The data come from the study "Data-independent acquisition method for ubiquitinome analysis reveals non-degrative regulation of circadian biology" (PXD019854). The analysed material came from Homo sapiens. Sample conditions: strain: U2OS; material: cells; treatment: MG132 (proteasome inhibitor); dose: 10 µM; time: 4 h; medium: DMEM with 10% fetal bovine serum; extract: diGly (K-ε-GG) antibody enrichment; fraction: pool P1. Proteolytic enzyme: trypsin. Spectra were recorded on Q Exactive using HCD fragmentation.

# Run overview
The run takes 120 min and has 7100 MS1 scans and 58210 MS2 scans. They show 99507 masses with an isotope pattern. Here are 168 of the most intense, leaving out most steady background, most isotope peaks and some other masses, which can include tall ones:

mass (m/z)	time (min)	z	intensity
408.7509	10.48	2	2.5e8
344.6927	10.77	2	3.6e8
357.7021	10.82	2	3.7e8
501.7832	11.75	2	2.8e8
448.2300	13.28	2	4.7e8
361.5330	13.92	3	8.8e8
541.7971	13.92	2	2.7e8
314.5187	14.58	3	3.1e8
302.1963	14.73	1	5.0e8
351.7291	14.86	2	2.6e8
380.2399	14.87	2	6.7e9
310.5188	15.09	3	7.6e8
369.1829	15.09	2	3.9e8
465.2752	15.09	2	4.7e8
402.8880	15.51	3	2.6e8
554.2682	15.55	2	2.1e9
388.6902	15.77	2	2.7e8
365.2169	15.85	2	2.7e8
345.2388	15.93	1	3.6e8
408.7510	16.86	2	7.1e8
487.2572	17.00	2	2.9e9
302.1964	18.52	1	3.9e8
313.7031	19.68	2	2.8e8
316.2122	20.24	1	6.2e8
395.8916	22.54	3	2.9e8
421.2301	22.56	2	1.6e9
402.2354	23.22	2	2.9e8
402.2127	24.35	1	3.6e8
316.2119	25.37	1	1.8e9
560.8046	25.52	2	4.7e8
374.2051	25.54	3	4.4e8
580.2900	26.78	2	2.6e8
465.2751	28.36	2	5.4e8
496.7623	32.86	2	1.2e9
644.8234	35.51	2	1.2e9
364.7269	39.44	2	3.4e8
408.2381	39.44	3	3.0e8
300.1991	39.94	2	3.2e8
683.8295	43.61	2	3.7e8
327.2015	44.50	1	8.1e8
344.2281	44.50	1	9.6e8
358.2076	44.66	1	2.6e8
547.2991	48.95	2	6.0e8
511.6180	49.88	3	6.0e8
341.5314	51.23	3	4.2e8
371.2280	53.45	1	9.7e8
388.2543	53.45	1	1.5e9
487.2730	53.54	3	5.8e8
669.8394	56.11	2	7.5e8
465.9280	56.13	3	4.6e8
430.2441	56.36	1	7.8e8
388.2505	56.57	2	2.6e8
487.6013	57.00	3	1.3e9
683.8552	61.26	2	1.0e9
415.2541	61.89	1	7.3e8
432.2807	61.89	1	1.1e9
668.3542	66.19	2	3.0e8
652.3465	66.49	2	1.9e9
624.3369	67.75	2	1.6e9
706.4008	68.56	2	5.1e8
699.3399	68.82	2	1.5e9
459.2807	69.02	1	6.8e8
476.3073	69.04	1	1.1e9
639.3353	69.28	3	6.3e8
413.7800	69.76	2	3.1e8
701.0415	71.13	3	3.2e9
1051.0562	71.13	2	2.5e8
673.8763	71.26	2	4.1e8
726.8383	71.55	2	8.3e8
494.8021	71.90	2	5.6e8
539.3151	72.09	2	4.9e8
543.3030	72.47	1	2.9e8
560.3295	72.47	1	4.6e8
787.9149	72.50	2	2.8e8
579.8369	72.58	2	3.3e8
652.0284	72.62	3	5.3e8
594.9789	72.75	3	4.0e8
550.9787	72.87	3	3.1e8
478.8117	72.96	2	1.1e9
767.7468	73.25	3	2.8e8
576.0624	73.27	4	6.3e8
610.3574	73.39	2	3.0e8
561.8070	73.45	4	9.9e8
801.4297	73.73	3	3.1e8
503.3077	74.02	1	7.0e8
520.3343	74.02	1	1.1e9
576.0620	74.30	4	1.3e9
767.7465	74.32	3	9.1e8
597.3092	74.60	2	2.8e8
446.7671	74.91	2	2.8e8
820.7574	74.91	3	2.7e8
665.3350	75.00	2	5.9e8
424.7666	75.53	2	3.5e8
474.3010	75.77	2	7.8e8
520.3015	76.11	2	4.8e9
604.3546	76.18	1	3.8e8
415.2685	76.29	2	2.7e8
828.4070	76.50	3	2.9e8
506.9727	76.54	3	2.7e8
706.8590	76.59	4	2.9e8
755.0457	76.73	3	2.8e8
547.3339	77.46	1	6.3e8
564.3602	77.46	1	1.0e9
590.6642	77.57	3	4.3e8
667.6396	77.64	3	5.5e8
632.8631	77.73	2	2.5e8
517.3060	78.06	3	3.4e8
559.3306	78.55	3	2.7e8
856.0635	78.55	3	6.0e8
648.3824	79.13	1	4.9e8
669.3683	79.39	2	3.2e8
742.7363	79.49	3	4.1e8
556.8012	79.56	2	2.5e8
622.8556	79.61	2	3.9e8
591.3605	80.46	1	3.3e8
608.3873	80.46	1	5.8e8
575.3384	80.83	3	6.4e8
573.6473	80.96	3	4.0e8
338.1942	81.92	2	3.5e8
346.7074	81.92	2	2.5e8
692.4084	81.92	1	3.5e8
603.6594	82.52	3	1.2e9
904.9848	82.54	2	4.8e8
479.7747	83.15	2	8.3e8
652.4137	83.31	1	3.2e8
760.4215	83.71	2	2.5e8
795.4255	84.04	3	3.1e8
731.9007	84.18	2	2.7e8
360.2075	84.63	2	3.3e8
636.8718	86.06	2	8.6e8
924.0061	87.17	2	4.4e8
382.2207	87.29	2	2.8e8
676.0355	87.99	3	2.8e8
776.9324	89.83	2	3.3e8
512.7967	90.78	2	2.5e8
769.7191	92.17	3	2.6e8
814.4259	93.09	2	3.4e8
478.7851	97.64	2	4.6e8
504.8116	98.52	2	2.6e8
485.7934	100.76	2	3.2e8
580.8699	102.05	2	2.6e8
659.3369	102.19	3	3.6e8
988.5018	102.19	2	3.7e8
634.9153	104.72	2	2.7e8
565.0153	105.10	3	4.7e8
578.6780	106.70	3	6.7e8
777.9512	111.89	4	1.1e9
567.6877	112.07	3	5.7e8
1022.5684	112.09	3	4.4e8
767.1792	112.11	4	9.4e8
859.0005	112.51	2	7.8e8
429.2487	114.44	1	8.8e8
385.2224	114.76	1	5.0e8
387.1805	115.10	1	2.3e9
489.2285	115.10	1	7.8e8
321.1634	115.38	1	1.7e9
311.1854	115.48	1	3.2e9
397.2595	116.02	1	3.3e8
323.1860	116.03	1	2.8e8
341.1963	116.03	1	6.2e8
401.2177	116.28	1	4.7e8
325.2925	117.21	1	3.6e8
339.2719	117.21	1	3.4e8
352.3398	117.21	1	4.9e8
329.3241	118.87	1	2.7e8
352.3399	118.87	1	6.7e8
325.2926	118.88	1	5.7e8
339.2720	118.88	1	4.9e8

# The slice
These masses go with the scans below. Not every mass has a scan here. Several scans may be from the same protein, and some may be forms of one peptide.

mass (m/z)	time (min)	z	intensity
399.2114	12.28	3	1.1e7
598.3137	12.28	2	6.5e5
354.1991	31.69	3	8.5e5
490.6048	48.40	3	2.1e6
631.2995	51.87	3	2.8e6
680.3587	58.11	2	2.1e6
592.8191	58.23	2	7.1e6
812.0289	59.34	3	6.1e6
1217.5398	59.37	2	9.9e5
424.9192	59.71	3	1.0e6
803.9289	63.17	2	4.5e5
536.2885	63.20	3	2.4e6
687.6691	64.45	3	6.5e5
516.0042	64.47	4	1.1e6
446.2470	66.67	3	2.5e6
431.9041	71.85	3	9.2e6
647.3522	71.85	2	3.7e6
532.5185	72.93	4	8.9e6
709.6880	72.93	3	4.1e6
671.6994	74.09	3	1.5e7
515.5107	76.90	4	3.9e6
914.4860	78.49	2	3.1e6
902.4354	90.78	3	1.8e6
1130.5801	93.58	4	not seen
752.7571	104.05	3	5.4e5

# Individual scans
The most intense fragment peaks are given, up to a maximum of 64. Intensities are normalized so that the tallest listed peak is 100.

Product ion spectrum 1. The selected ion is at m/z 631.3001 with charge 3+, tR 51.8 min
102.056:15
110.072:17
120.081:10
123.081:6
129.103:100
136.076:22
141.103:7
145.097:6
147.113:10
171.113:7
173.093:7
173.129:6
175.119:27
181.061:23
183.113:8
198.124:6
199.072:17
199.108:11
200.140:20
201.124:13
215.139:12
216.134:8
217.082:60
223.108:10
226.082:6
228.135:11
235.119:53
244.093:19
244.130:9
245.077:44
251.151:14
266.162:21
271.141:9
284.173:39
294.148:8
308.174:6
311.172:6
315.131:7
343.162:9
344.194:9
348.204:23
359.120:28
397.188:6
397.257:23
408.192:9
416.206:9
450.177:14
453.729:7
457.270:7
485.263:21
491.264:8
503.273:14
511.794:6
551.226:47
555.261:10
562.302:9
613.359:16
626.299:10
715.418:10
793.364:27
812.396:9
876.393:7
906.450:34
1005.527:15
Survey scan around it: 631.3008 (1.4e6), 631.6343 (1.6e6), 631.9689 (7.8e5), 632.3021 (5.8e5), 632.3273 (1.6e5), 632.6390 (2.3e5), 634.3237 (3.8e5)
Peak assignments: y1 +R 175.119, y3 +C(cam)D 450.177, y4 +T 551.226, y5 +K(gg) 793.364, y5++ 397.188, y6 +L 906.450, y6++ 453.729, y7 +V 1005.527, b2 +DE 245.077, b3 +N 359.120, a2 217.082, int. ANE 315.131, int. NEV 343.162, imm E 102.056
Peptide candidates:
* DENLTANEVLK(gg)TC(cam)DR | 0.99
Source protein: Asparagine synthetase domain-containing protein 1 (ASNSD1, Q9NWL6)

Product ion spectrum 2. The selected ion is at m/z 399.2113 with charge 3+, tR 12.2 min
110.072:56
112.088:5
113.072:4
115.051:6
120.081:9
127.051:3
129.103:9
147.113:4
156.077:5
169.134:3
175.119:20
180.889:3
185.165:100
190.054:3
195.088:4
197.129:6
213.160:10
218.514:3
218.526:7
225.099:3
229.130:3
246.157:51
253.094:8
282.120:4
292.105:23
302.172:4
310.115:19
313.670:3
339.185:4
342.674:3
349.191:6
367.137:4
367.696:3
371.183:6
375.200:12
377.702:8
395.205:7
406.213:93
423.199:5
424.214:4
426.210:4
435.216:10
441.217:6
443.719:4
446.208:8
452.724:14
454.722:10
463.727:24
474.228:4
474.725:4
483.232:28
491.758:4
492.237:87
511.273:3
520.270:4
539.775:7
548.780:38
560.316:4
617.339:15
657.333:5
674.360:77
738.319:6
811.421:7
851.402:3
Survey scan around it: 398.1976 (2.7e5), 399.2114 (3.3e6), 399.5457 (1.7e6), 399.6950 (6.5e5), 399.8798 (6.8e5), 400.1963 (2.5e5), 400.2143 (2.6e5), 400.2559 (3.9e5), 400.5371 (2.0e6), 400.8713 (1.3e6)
Peak assignments: y1 +R 175.119, y2 +A 246.157, y3 +E 375.200, y4 +K(gg) 617.339, y5 +G 674.360, y6 +H 811.421, y6++ 406.213, y7++ +D 463.727, y8++ +G 492.237, y9++ +I 548.780, b2 +VI 213.160, y2-NH3 229.130, y5-NH3 657.333, y7-H2O++ 454.722, y8-H2O++ 483.232, y9-H2O++ 539.775, a2 185.165, int. HG 195.088, int. DH-CO 225.099, int. DH 253.094, int. GDH 310.115, int. GDHG 367.137, int. IGDH 423.199, imm H 110.072, imm R-NH3 112.088
Peptide candidates:
* VIGDHGK(gg)EAR | 0.99
Source protein: Asparagine synthetase domain-containing protein 1 (ASNSD1, Q9NWL6)

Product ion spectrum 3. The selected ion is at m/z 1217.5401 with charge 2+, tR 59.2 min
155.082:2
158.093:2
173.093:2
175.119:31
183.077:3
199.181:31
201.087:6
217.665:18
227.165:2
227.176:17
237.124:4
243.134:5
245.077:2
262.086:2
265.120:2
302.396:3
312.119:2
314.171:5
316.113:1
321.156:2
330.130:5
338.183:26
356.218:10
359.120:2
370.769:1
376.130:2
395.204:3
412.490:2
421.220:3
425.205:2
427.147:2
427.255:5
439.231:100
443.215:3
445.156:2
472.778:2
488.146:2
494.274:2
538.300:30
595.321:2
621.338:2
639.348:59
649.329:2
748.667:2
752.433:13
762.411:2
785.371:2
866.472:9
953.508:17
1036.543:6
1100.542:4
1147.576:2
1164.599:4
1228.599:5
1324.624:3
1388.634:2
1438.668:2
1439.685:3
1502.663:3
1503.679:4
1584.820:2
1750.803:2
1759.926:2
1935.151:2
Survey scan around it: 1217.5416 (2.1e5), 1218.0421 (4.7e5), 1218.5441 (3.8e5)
Peak assignments: y1 +R 175.119, y2 +Y 338.183, y3 +T 439.231, y4 +V 538.300, y5 +T 639.348, y6 +I 752.433, y7 +N 866.472, y8 +S 953.508, y9 +M(ox) 1100.542, y10 +Q 1228.599, y11 +C(cam) 1388.634, y12 +N 1502.663, b2 +LI 227.176, b3 +E 356.218, b4 +A 427.255, b7 +EDN 785.371, y1-NH3 158.093, y2-NH3 321.156, y3-H2O 421.220, y5-H2O 621.338, y9-CH4SO 1036.543, y10-CH4SO 1164.599, a2 199.181, int. EA-CO 173.093, int. EA-H2O 183.077, int. EA 201.087, int. TY-CO 237.124, int. IE 243.134, int. ED 245.077, int. NM(ox) 262.086, int. TY 265.120, int. EAE-H2O 312.119, int. IEA 314.171, int. AED 316.113, int. EAE 330.130, int. EDN 359.120, int. NM(ox)N 376.130, int. IEAE 443.215, int. EAED 445.156, y12 13C 1503.679
Peptide candidates:
* LIEAEDNM(ox)NC(cam)QM(ox)SNITVTYR | 0.99
Source protein: Small nuclear ribonucleoprotein Sm D3 (SNRPD3, P62318)

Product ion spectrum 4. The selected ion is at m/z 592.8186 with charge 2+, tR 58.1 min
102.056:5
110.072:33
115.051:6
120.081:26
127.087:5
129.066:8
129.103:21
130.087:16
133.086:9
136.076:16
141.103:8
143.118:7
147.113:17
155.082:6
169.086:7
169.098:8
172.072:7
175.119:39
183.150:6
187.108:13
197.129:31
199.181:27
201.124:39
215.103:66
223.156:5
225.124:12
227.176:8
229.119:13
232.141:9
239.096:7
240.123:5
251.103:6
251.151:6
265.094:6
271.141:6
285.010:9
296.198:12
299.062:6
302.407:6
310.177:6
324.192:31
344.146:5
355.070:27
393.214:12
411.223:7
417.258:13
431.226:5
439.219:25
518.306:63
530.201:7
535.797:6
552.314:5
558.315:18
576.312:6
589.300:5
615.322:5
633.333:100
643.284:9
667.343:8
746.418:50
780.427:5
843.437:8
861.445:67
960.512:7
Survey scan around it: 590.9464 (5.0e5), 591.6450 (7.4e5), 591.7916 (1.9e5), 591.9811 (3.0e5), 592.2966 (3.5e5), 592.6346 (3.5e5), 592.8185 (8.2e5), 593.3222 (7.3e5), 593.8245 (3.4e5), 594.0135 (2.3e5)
Peak assignments: y1 +R 175.119, y2 +K(gg) 417.258, y3 +T 518.306, y4 +D 633.333, y5 +L 746.418, y6 +D 861.445, y6++ 431.226, y7 +V 960.512, b2 +(pyro)-QI 225.124, b3 +V 324.192, b4 +D 439.219, y4-H2O 615.322, y6-H2O 843.437, a2 197.129, a3 296.198, a4 411.223, int. VD-CO 187.108, int. DL-CO 201.124, int. VD 215.103, int. DL 229.119, int. DLD 344.146
Peptide candidates:
* (pyro)-QIVDLDTK(gg)R | 0.99
Source protein: p53 and DNA damage-regulated protein 1 (PDRG1, Q9NUG6)

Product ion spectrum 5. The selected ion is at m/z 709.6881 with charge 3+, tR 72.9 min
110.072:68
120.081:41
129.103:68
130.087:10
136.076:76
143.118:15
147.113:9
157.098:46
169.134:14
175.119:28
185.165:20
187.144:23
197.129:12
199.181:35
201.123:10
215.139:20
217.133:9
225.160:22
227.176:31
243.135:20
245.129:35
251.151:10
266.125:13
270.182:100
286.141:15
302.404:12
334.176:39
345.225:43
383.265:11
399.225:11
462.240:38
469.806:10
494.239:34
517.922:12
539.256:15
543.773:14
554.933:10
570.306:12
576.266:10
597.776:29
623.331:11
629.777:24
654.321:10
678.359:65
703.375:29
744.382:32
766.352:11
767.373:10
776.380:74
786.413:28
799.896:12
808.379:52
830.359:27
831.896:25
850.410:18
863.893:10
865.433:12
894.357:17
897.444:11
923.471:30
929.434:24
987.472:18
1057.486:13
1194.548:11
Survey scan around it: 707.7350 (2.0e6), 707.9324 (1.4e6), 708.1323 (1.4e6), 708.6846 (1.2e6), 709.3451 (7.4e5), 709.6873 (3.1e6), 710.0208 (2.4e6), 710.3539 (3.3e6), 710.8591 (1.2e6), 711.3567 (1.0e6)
Peak assignments: y1 +R 175.119, y8 894.357, y11++ +HQV 629.777, y14++ +PFI 808.379, y16++ +LE 929.434, b2 +GV 157.098, b3 +L 270.182, b4 +L 383.265, y8-CH4SO 830.359, y10-CH4SO 1057.486, y11-CH4SO 1194.548, y11-CH4SO++ 597.776, y14-CH4SO++ 776.380, y15-H2O++ 863.893, y16-CH4SO++ 897.444, a2 129.103, int. PFIHQ 623.331, imm H 110.072, imm F 120.081
Peptide candidates:
* GVLLEPFIHQVGGHSSM(ox)M(ox)R | 0.90
Source protein: Inositol hexakisphosphate kinase 1 (IP6K1, Q92551)

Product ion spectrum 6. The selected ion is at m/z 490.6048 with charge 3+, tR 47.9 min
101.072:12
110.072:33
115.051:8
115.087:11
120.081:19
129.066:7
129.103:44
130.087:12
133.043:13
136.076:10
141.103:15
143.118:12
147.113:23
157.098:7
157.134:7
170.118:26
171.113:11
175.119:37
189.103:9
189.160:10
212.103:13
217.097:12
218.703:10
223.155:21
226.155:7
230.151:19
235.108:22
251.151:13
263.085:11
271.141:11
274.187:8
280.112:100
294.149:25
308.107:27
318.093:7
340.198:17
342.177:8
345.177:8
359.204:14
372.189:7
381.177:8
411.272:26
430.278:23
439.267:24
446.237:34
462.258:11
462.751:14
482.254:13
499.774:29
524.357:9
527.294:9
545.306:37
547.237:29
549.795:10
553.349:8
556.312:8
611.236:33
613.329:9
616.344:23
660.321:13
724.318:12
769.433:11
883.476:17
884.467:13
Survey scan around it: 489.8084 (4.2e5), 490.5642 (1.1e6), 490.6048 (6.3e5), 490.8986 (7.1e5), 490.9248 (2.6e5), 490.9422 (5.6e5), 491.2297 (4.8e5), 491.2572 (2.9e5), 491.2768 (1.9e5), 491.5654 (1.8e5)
Peak assignments: y1 +R 175.119, y3 +PS 359.204, y4 +S 446.237, y5 +V 545.306, y6 +A 616.344, b2 +AG 129.066, b5 +LK(gg)E 613.329, b10++ 556.312, y3-NH3 342.177, y5-H2O 527.294, a2 101.072
Peptide candidates:
* AGLK(gg)ELQAVSPSR | 0.90
Source protein: Asparagine synthetase domain-containing protein 1 (ASNSD1, Q9NWL6)

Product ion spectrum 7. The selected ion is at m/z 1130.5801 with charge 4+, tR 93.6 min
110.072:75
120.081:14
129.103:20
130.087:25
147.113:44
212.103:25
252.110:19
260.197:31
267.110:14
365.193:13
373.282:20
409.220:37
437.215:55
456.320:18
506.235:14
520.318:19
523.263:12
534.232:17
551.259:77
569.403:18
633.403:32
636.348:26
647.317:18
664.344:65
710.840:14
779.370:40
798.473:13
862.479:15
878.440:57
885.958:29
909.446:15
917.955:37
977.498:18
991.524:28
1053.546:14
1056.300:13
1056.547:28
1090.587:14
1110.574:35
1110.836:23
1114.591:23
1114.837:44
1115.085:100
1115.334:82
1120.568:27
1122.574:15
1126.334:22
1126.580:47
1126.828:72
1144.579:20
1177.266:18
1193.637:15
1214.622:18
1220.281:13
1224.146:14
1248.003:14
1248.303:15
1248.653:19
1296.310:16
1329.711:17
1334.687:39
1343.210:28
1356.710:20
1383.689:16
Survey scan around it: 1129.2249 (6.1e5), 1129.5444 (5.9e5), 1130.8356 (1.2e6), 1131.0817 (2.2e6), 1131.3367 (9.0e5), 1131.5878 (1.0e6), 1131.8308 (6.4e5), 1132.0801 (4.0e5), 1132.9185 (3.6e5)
Peak assignments: no assignments
Peptide candidates: unknown

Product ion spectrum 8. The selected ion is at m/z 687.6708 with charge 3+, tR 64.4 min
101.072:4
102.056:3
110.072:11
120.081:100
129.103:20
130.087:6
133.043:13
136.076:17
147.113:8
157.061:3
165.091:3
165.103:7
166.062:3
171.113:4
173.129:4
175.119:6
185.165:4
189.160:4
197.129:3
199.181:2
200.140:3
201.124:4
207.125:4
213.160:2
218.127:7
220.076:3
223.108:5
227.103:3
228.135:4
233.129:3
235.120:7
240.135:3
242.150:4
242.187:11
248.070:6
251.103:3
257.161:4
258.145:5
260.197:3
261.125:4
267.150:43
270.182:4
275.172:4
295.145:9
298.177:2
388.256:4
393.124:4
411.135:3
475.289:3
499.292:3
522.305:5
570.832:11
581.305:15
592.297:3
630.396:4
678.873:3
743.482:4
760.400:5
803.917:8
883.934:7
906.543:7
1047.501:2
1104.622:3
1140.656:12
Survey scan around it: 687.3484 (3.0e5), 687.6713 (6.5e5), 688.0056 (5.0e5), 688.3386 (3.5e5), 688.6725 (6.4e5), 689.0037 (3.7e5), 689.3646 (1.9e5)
Peak assignments: y1 +K 147.113, y2 +Q 275.172, y3 +L 388.256, y4 +K(gg) 630.396, y5 +I 743.482, y6 +Y 906.543, y7++ +H 522.305, y8 +P 1140.656, y8++ 570.832, y10++ +SE 678.873, y11++ +Y 760.400, y12++ +S 803.917, y13++ +C(cam) 883.934, b2 +FF 295.145, y1-H2O 129.103, y1-NH3 130.087, y2-H2O 257.161, y2-NH3 258.145, a2 267.150, int. PH-CO 207.125, int. C(cam)S-CO 220.076, int. SY-CO 223.108, int. EP 227.103, int. PH 235.120, int. LQ 242.150, int. C(cam)S 248.070, int. SY 251.103, int. C(cam)SY-H2O 393.124, int. C(cam)SY 411.135, imm Q 101.072, imm E 102.056, imm H 110.072, imm F 120.081, imm C(cam) 133.043, imm Y 136.076
Peptide candidates:
* FFC(cam)SYSEPHYIK(gg)LQK | 0.99
Source protein: AP-4 complex subunit beta-1 (AP4B1, Q9Y6B7)

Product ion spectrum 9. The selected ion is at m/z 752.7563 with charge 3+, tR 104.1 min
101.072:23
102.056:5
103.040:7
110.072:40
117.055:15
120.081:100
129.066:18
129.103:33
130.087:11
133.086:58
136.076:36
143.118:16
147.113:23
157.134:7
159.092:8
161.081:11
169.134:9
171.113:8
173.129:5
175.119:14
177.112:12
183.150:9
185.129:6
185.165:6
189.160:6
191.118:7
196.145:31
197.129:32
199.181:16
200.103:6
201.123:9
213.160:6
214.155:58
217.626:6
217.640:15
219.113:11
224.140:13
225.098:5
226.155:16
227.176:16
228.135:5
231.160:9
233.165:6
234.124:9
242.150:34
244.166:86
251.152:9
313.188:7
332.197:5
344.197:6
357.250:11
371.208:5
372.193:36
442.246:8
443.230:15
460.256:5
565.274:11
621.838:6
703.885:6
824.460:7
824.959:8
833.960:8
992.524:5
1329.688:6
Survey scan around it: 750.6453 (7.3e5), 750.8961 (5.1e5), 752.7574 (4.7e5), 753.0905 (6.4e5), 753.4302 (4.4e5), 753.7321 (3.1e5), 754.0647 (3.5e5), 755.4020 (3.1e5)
Peak assignments: y1 +K 147.113, y2 +P 244.166, y3 +L 357.250, y8 992.524, y10++ +HL 621.838, b2 +QI 242.150, b4 +FA 460.256, y1-H2O 129.103, y1-NH3 130.087, y2-H2O 226.155, y14-NH3++ 833.960, b2-H2O 224.140, b3-H2O 371.208, b3-NH3 372.193, b4-H2O 442.246, b4-NH3 443.230, b12-H2O++ 703.885, b14-H2O++ 824.460, a1 101.072, a2 214.155, int. AI-CO 157.134, int. LS-CO 173.129, int. AI 185.129, int. FA-CO 191.118, int. LL-CO 199.181, int. LS 201.123, int. FA 219.113, int. SH 225.098, int. LL 227.176, int. HL 251.152, int. AIQ 313.188, int. IFA 332.197, imm H 110.072, imm F 120.081, imm Y 136.076, b14-H2O++ 13C 824.959
Peptide candidates:
* QIFAIQLLSHLC(cam)IQYALPK | 0.90
Source protein: Integrator complex subunit 2 (INTS2, Q9H0H0)

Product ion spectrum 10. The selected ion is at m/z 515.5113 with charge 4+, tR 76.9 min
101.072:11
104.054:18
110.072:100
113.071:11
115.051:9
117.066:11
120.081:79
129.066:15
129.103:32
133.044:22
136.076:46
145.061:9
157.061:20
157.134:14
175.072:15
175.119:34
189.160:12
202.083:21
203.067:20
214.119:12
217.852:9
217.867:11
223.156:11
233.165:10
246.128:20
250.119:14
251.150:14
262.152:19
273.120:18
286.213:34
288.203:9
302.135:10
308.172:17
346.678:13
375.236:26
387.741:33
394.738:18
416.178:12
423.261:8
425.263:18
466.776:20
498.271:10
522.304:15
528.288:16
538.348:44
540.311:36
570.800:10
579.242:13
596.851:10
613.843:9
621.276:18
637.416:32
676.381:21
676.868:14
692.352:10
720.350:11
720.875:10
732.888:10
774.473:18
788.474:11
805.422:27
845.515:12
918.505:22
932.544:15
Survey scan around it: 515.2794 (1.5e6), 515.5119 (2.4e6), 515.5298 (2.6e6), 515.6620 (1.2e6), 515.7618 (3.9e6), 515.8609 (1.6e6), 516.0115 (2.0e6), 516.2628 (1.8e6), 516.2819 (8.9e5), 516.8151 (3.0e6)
Peak assignments: y1 +R 175.119, y2 +L 288.203, y3 +H 425.263, y4 +L 538.348, y5 +V 637.416, y6 +H 774.473, y6++ 387.741, y7 +A 845.515, y7++ 423.261, y8 +S 932.544, y8++ 466.776, y9++ +F 540.311, y10++ +L 596.851, y11++ +C(cam) 676.868, b2 +SD 203.067, b3 +V 302.135, b4 +N 416.178, b5 +Y 579.242, a2 175.072, int. VN 214.119, int. LH-CO 223.156, int. LH 251.150, int. AHV 308.172, imm Q 101.072, imm H 110.072, imm F 120.081, imm C(cam) 133.044, imm Y 136.076
Peptide candidates:
* SDVNYQC(cam)LFSAHVLHLR | 0.99
Source protein: Asparagine synthetase domain-containing protein 1 (ASNSD1, Q9NWL6)
Another precursor seems to contribute: SGGPHGAGVLGLHLEGPFISR, 4+, precursor 515.28. Ions: b2 145.061, b3 202.083, y2 262.152, y3 375.236, y4 522.304, b8 621.276, y6 676.381, y7 805.422, y8 918.505

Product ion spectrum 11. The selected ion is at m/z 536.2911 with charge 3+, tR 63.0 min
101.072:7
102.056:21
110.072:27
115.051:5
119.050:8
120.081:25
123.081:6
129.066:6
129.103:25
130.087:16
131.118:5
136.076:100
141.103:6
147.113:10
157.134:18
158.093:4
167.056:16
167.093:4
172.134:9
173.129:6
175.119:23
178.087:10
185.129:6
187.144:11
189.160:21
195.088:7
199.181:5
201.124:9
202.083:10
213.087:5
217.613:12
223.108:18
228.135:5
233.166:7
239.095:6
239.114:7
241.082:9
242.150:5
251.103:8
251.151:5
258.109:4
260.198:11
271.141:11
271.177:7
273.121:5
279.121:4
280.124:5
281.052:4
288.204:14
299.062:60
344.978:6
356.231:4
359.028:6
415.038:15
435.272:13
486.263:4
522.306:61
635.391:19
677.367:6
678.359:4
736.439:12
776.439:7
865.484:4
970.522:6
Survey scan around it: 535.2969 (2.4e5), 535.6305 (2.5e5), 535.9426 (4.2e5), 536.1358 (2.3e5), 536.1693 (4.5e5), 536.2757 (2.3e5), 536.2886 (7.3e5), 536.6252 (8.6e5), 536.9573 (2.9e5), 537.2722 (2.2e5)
Peak assignments: y1 +R 175.119, y2 +I 288.204, y3 +F 435.272, y4 +S 522.306, y5 +L 635.391, y6 +T 736.439, y7 +E 865.484, b2 +LK(gg) 356.231, y1-NH3 158.093, y2-NH3 271.177, imm Q 101.072, imm E 102.056, imm F 120.081
Peptide candidates:
* LK(gg)QEEETLSFIR | 0.90
Source protein: Exocyst complex component 7 (EXOC7, Q9UPT5)

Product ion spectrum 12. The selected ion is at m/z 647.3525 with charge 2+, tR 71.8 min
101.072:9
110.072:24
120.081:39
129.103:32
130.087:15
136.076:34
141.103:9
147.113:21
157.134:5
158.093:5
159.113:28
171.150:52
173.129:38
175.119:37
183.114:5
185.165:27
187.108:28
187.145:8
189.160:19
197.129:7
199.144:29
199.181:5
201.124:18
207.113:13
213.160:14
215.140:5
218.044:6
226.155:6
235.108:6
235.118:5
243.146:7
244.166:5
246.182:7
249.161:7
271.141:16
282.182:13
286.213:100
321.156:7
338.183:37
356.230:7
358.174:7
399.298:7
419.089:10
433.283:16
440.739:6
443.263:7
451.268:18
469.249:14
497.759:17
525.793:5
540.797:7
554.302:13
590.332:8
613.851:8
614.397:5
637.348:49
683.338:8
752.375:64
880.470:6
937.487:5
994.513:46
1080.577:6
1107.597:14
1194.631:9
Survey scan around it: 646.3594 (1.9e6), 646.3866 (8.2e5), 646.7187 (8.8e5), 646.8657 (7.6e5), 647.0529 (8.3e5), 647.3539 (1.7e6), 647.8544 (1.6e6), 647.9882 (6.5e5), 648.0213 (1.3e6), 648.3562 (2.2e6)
Peak assignments: y1 +R 175.119, y2 +Y 338.183, y3 +I 451.268, y4 +W 637.348, y5 +D 752.375, y6 +K(gg) 994.513, y6++ 497.759, y7 +I 1107.597, y7++ 554.302, y8 +S 1194.631, b2 +VS 187.108, y1-NH3 158.093, y2-NH3 321.156, b3-H2O 282.182, a2 159.113, int. SIK(gg) 443.263, imm Y 136.076
Peptide candidates:
* VSIK(gg)DWIYR | 0.99
Source protein: Integrator complex subunit 2 (INTS2, Q9H0H0)

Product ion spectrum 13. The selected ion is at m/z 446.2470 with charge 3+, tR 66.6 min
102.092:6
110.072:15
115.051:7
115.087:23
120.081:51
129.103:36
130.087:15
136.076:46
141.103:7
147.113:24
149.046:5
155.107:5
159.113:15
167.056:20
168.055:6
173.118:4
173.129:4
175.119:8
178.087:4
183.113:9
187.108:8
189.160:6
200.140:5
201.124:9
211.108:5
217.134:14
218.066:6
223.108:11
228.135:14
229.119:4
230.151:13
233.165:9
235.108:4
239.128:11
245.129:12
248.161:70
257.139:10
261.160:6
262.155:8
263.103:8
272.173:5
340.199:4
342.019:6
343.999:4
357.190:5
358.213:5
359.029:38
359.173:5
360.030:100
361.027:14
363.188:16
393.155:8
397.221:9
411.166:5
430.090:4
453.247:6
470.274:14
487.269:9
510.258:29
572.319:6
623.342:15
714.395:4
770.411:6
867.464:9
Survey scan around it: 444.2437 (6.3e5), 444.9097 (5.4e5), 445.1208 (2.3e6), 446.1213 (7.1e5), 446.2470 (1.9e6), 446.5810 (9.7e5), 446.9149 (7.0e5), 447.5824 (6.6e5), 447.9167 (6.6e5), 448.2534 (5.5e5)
Peak assignments: y1 +K 147.113, y2 +T 248.161, y3 +D 363.188, y4 +F 510.258, y5 +L 623.342, y6 +F 770.411, y7 +P 867.464, b2 +LN 228.135, b3 +K(gg) 470.274, b5 +PF 714.395, y1-H2O 129.103, y1-NH3 130.087, y2-H2O 230.151, b2-NH3 211.108, b3-NH3 453.247, a2 200.140, int. PFL 358.213, int. K(gg)PF 487.269, imm F 120.081
Peptide candidates:
* LNK(gg)PFLFDTK | 0.99
Source protein: Calnexin (CANX, P27824)

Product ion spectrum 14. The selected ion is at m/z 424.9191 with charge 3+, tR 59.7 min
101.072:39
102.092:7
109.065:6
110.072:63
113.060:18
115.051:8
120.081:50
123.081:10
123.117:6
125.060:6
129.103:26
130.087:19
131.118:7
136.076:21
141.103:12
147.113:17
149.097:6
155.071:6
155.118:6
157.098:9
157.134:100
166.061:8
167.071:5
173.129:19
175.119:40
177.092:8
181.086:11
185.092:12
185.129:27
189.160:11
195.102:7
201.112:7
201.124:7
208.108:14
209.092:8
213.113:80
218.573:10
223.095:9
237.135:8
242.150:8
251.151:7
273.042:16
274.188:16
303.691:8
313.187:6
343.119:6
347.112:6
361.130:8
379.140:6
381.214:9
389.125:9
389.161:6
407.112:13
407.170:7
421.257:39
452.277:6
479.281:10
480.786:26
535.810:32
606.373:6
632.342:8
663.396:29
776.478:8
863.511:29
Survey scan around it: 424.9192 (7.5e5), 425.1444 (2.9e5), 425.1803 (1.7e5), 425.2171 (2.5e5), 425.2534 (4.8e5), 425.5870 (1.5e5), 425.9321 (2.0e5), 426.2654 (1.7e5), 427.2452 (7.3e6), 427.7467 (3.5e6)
Peak assignments: y1 +R 175.119, y2 +V 274.188, y3 +F 421.257, y4 +K(gg) 663.396, y5 +I 776.478, y6 +S 863.511, y7++ +P 480.786, b2 +AL 185.129, b3 +Q 313.187, y8-H2O++ 535.810, a2 157.134, imm Q 101.072, imm F 120.081
Peptide candidates:
* ALQPSIK(gg)FVR | 0.99
Source protein: Integrator complex subunit 2 (INTS2, Q9H0H0)

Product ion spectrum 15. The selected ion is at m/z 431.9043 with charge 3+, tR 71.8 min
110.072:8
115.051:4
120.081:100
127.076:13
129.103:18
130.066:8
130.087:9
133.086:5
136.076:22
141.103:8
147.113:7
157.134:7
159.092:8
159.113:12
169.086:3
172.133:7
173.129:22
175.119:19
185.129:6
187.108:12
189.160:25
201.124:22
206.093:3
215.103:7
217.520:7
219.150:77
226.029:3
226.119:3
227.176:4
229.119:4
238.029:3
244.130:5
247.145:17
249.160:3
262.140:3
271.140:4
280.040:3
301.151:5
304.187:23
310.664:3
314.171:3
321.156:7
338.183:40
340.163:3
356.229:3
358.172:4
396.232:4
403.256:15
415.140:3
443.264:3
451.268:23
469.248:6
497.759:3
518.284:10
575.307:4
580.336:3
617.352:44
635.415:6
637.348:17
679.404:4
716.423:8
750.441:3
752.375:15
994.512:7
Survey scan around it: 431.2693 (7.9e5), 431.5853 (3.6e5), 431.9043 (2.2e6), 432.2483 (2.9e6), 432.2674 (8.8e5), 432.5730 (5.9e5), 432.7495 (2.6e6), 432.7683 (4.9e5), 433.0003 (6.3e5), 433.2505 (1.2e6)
Same neutral mass as scan 12, in a different charge state and at about the same time. Recurring here: scan 12's b2, y1, y2, y3, y4, y5, y6 and y6++.
Peak assignments: y1 +R 175.119, y2 +Y 338.183, y3 +I 451.268, y4 +W 637.348, y5 +D 752.375, y6 +K(gg) 994.512, y6++ 497.759, b2 +VS 187.108, y2-NH3 321.156, y4-NH3++ 310.664, a2 159.113, int. SIK(gg) 443.264, imm Y 136.076, imm W 159.092
Peptide candidates:
* VSIK(gg)DWIYR | 0.99
Source protein: Integrator complex subunit 2 (INTS2, Q9H0H0)

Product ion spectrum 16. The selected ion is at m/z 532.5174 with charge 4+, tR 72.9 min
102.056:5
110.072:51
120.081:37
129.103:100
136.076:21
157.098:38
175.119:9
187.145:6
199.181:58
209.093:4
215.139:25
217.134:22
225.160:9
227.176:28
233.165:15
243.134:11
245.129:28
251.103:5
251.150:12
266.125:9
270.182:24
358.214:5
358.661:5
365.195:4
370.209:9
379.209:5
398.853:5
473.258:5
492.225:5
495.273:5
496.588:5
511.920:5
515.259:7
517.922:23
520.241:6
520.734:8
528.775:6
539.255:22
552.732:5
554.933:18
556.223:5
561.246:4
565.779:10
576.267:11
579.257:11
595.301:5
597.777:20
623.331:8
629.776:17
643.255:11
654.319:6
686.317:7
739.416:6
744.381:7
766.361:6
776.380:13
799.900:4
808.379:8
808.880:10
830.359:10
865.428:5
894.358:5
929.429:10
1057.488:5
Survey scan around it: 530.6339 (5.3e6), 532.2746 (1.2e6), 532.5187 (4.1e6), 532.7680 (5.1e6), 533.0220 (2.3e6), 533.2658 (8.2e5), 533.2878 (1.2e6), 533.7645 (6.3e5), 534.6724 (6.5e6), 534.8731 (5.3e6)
Same neutral mass as scan 5, in a different charge state and at about the same time. Shared peaks include scan 5's b2, b3, y1, y8, y11++ and y14++.
Peak assignments: y1 +R 175.119, y4 +SM(ox)M(ox) 556.223, y5 +S 643.255, y8 +GGH 894.358, y10++ +QV 561.246, y11++ +H 629.776, y12++ +I 686.317, y14++ +PF 808.379, y14+++ 539.255, b2 +GV 157.098, b3 +L 270.182, y4-CH4SO 492.225, y5-CH4SO 579.257, y8-CH4SO 830.359, y9-CH4SO 929.429, y10-CH4SO 1057.488, y10-NH3++ 552.732, y11-CH4SO++ 597.777, y12-CH4SO++ 654.319, y14-CH4SO++ 776.380, a2 129.103, int. LL-CO 199.181, int. LE-CO 215.139, int. PF-CO 217.134, int. LL 227.176, int. LE 243.134, int. PF 245.129, int. IH 251.150, int. HQ 266.125, int. PFI 358.214, int. HQV 365.195, int. IHQ 379.209, int. PFIH 495.273, int. PFIHQ 623.331, imm E 102.056, imm H 110.072, imm F 120.081, y14++ 13C 808.880
Peptide candidates:
* GVLLEPFIHQVGGHSSM(ox)M(ox)R | 0.99
Source protein: Inositol hexakisphosphate kinase 1 (IP6K1, Q92551)

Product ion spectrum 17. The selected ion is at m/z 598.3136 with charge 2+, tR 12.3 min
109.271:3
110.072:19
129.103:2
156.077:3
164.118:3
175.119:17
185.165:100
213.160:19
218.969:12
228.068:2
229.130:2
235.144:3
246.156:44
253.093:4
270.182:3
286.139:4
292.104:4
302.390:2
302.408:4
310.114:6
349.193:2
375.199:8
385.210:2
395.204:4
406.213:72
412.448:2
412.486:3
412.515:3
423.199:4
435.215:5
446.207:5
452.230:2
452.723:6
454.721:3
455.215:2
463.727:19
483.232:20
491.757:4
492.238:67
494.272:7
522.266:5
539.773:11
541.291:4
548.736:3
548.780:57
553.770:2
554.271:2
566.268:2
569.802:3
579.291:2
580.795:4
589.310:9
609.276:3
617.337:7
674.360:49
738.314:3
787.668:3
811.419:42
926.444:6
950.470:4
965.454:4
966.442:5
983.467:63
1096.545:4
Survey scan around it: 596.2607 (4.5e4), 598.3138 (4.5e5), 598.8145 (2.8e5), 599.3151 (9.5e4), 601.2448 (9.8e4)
The same neutral mass as scan 2, in a different charge state and at about the same time. Recurring here: that scan's y3, y4, y5, y6, y6++, y7++, y8++ and y9++.
Peak assignments: y1 +R 175.119, y2 +A 246.156, y3 +E 375.199, y4 +K(gg) 617.337, y5 +G 674.360, y6 +H 811.419, y6++ 406.213, y7 +D 926.444, y7++ 463.727, y8 +G 983.467, y8++ 492.238, y9 +I 1096.545, y9++ 548.780, b2 +VI 213.160, b3 +G 270.182, b4 +D 385.210, b5 +H 522.266, b6 +G 579.291, b8 +K(gg)E 950.470, y2-NH3 229.130, y7-H2O++ 454.721, y7-NH3++ 455.215, y8-H2O 965.454, y8-NH3 966.442, y8-H2O++ 483.232, y9-H2O++ 539.773, a2 185.165, a5 494.272, prec-H2O++ 589.310, int. DH 253.093, int. IGD 286.139, int. GDH 310.114, int. IGDH 423.199, int. HGK(gg)E 566.268, imm H 110.072
Peptide candidates:
* VIGDHGK(gg)EAR | 0.99
Source protein: Asparagine synthetase domain-containing protein 1 (ASNSD1, Q9NWL6)

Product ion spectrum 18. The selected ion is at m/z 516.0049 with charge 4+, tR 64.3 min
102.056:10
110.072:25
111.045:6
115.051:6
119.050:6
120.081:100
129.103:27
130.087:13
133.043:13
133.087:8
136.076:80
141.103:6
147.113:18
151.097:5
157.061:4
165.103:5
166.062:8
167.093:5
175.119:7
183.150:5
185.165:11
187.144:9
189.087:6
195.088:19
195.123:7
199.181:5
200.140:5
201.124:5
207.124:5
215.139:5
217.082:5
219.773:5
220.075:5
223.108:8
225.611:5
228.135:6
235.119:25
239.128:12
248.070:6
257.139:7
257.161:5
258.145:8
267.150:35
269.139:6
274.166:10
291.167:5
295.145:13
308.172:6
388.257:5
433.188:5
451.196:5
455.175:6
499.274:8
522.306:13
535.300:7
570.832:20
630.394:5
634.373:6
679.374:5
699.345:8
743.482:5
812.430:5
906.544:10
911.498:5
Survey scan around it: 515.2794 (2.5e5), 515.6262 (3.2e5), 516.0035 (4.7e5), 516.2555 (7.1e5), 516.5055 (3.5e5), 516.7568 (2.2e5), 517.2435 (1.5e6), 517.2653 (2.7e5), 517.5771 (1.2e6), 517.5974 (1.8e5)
Same neutral mass as scan 8, in a different charge state and at about the same time. Recurring here: scan 8's b2, y1, y3, y4, y5, y6, y7++ and y8++.
Peak assignments: y1 +K 147.113, y3 +LQ 388.257, y4 +K(gg) 630.394, y5 +I 743.482, y6 +Y 906.544, y7++ +H 522.306, y8++ +P 570.832, b2 +FF 295.145, b3 +C(cam) 455.175, y1-H2O 129.103, y1-NH3 130.087, y2-H2O 257.161, y2-NH3 258.145, a2 267.150, int. SE-CO 189.087, int. PH-CO 207.124, int. SE 217.082, int. C(cam)S-CO 220.075, int. PH 235.119, int. C(cam)S 248.070, int. SEPH 451.196, imm E 102.056, imm H 110.072, imm F 120.081, imm C(cam) 133.043, imm Y 136.076
Peptide candidates:
* FFC(cam)SYSEPHYIK(gg)LQK | 0.99
Source protein: AP-4 complex subunit beta-1 (AP4B1, Q9Y6B7)

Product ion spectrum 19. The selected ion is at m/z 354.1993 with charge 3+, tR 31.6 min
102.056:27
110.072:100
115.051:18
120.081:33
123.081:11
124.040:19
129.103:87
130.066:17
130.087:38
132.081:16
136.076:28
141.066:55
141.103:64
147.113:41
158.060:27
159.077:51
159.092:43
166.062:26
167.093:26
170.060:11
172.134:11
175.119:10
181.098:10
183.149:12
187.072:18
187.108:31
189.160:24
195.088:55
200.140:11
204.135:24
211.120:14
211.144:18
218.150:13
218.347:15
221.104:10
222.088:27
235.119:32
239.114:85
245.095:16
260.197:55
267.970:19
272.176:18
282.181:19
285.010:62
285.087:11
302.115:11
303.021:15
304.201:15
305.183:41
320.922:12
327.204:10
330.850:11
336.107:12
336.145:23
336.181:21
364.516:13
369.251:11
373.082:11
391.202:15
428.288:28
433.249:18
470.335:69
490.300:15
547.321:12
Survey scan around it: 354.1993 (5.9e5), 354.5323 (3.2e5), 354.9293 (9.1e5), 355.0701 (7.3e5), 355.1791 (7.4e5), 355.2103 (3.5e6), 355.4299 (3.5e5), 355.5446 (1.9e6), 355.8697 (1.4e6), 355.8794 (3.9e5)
Peak assignments: y1 +K 147.113, y2 +G 204.135, y3 +T 305.183, y4 +K(gg) 547.321, y1-H2O 129.103, y1-NH3 130.087, y2-NH3 187.108, a2 272.176, imm W 159.092
Peptide candidates:
* IWDVK(gg)TGK | 0.65
Source protein: WD repeat-containing protein 5 (WDR5, P61964), if the peptide is right

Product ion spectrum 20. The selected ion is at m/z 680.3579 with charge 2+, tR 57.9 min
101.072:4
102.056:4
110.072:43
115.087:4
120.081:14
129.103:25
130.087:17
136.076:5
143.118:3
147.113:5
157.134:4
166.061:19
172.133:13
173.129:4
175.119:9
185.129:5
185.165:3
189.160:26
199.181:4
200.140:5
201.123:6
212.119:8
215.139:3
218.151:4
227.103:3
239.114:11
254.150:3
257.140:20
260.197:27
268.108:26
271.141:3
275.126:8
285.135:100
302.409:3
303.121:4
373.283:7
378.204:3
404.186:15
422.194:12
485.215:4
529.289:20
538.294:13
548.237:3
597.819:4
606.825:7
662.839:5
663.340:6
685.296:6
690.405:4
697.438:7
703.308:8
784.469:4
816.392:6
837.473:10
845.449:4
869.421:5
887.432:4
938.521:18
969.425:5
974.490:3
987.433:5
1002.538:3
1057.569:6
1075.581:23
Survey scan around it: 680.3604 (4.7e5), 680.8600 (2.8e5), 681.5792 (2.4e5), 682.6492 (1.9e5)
Peak assignments: no assignments
Peptide candidates: unidentified

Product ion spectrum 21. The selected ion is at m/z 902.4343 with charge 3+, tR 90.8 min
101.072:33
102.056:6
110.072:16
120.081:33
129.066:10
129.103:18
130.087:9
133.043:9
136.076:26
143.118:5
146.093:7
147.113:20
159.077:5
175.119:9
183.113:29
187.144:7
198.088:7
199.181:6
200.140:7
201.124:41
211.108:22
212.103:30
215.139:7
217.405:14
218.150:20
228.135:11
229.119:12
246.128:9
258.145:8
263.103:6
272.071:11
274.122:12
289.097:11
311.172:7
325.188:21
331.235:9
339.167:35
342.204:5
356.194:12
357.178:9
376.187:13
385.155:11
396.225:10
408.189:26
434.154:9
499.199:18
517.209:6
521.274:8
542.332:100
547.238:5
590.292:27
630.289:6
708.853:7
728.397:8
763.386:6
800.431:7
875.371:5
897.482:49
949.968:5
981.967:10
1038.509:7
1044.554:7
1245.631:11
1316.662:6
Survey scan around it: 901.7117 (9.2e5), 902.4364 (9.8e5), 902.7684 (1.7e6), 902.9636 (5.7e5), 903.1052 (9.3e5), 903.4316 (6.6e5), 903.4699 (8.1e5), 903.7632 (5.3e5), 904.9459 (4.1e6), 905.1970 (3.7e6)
Peak assignments: y1 +K 147.113, y2 +A 218.150, y3 +I 331.235, y5 +PN 542.332, y7 +AD 728.397, y12++ 708.853, y16++ 981.967, y17++ +I 1038.509, b2 +EV 229.119, b3 +Q 357.178, b4 +C(cam) 517.209, b5 +L 630.289, y1-H2O 129.103, y1-NH3 130.087, y2-H2O 200.140, y16-CH4SO++ 949.968, b2-H2O 211.108, b3-H2O 339.167, b4-H2O 499.199, a1 102.056, a2 201.124, int. PN 212.103, int. VQ 228.135, int. C(cam)L-CO 246.128, int. C(cam)L 274.122, int. QC(cam) 289.097, int. PNI 325.188, int. PNIA 396.225, int. IC(cam)C(cam) 434.154, int. C(cam)LIC(cam) 547.238, imm Q 101.072, imm H 110.072, imm C(cam) 133.043, imm Y 136.076
Peptide candidates:
* EVQC(cam)LIC(cam)C(cam)LLHQM(ox)YIADPNIAK | 0.99
Source protein: Integrator complex subunit 2 (INTS2, Q9H0H0)

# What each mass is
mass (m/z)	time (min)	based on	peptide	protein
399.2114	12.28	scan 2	VIGDHGK(gg)EAR	ASNSD1
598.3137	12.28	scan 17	VIGDHGK(gg)EAR	ASNSD1
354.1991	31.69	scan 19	IWDVK(gg)TGK (uncertain)	WDR5, if the peptide is right
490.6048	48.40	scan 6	AGLK(gg)ELQAVSPSR	ASNSD1
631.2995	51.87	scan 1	DENLTANEVLK(gg)TC(cam)DR	ASNSD1
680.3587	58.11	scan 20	unknown	-
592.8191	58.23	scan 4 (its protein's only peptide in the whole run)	(pyro)-QIVDLDTK(gg)R	PDRG1 (rests on one peptide)
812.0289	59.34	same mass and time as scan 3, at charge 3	LIEAEDNM(ox)NC(cam)QM(ox)SNITVTYR	SNRPD3
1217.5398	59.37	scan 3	LIEAEDNM(ox)NC(cam)QM(ox)SNITVTYR	SNRPD3
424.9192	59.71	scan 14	ALQPSIK(gg)FVR	INTS2
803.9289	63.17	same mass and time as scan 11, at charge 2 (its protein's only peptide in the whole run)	LK(gg)QEEETLSFIR	EXOC7 (rests on one peptide)
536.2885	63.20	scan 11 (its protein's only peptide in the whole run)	LK(gg)QEEETLSFIR	EXOC7 (rests on one peptide)
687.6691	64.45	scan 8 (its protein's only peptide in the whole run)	FFC(cam)SYSEPHYIK(gg)LQK	AP4B1 (rests on one peptide)
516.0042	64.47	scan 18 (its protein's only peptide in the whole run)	FFC(cam)SYSEPHYIK(gg)LQK	AP4B1 (rests on one peptide)
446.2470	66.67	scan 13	LNK(gg)PFLFDTK	CANX
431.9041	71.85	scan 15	VSIK(gg)DWIYR	INTS2
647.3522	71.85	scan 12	VSIK(gg)DWIYR	INTS2
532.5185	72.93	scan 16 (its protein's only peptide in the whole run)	GVLLEPFIHQVGGHSSM(ox)M(ox)R	IP6K1 (rests on one peptide)
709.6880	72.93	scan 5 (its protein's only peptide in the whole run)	GVLLEPFIHQVGGHSSM(ox)M(ox)R	IP6K1 (rests on one peptide)
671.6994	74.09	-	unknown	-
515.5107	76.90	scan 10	SDVNYQC(cam)LFSAHVLHLR	ASNSD1
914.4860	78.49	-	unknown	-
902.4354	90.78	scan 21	EVQC(cam)LIC(cam)C(cam)LLHQM(ox)YIADPNIAK	INTS2
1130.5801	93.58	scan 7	unknown	-
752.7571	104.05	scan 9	QIFAIQLLSHLC(cam)IQYALPK	INTS2

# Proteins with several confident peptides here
- Scans 1, 2, 6, 10 and 17: 4 peptides of Asparagine synthetase domain-containing protein 1 (ASNSD1, Q9NWL6). These scans cover residues 41-57, 304-318, 411-423 and 540-549 of its 643 residues.
- Scans 9, 12, 14, 15 and 21: 4 peptides of Integrator complex subunit 2 (INTS2, Q9H0H0). These scans cover residues 571-579, 835-844, 992-1013 and 1054-1072 of its 1204 residues.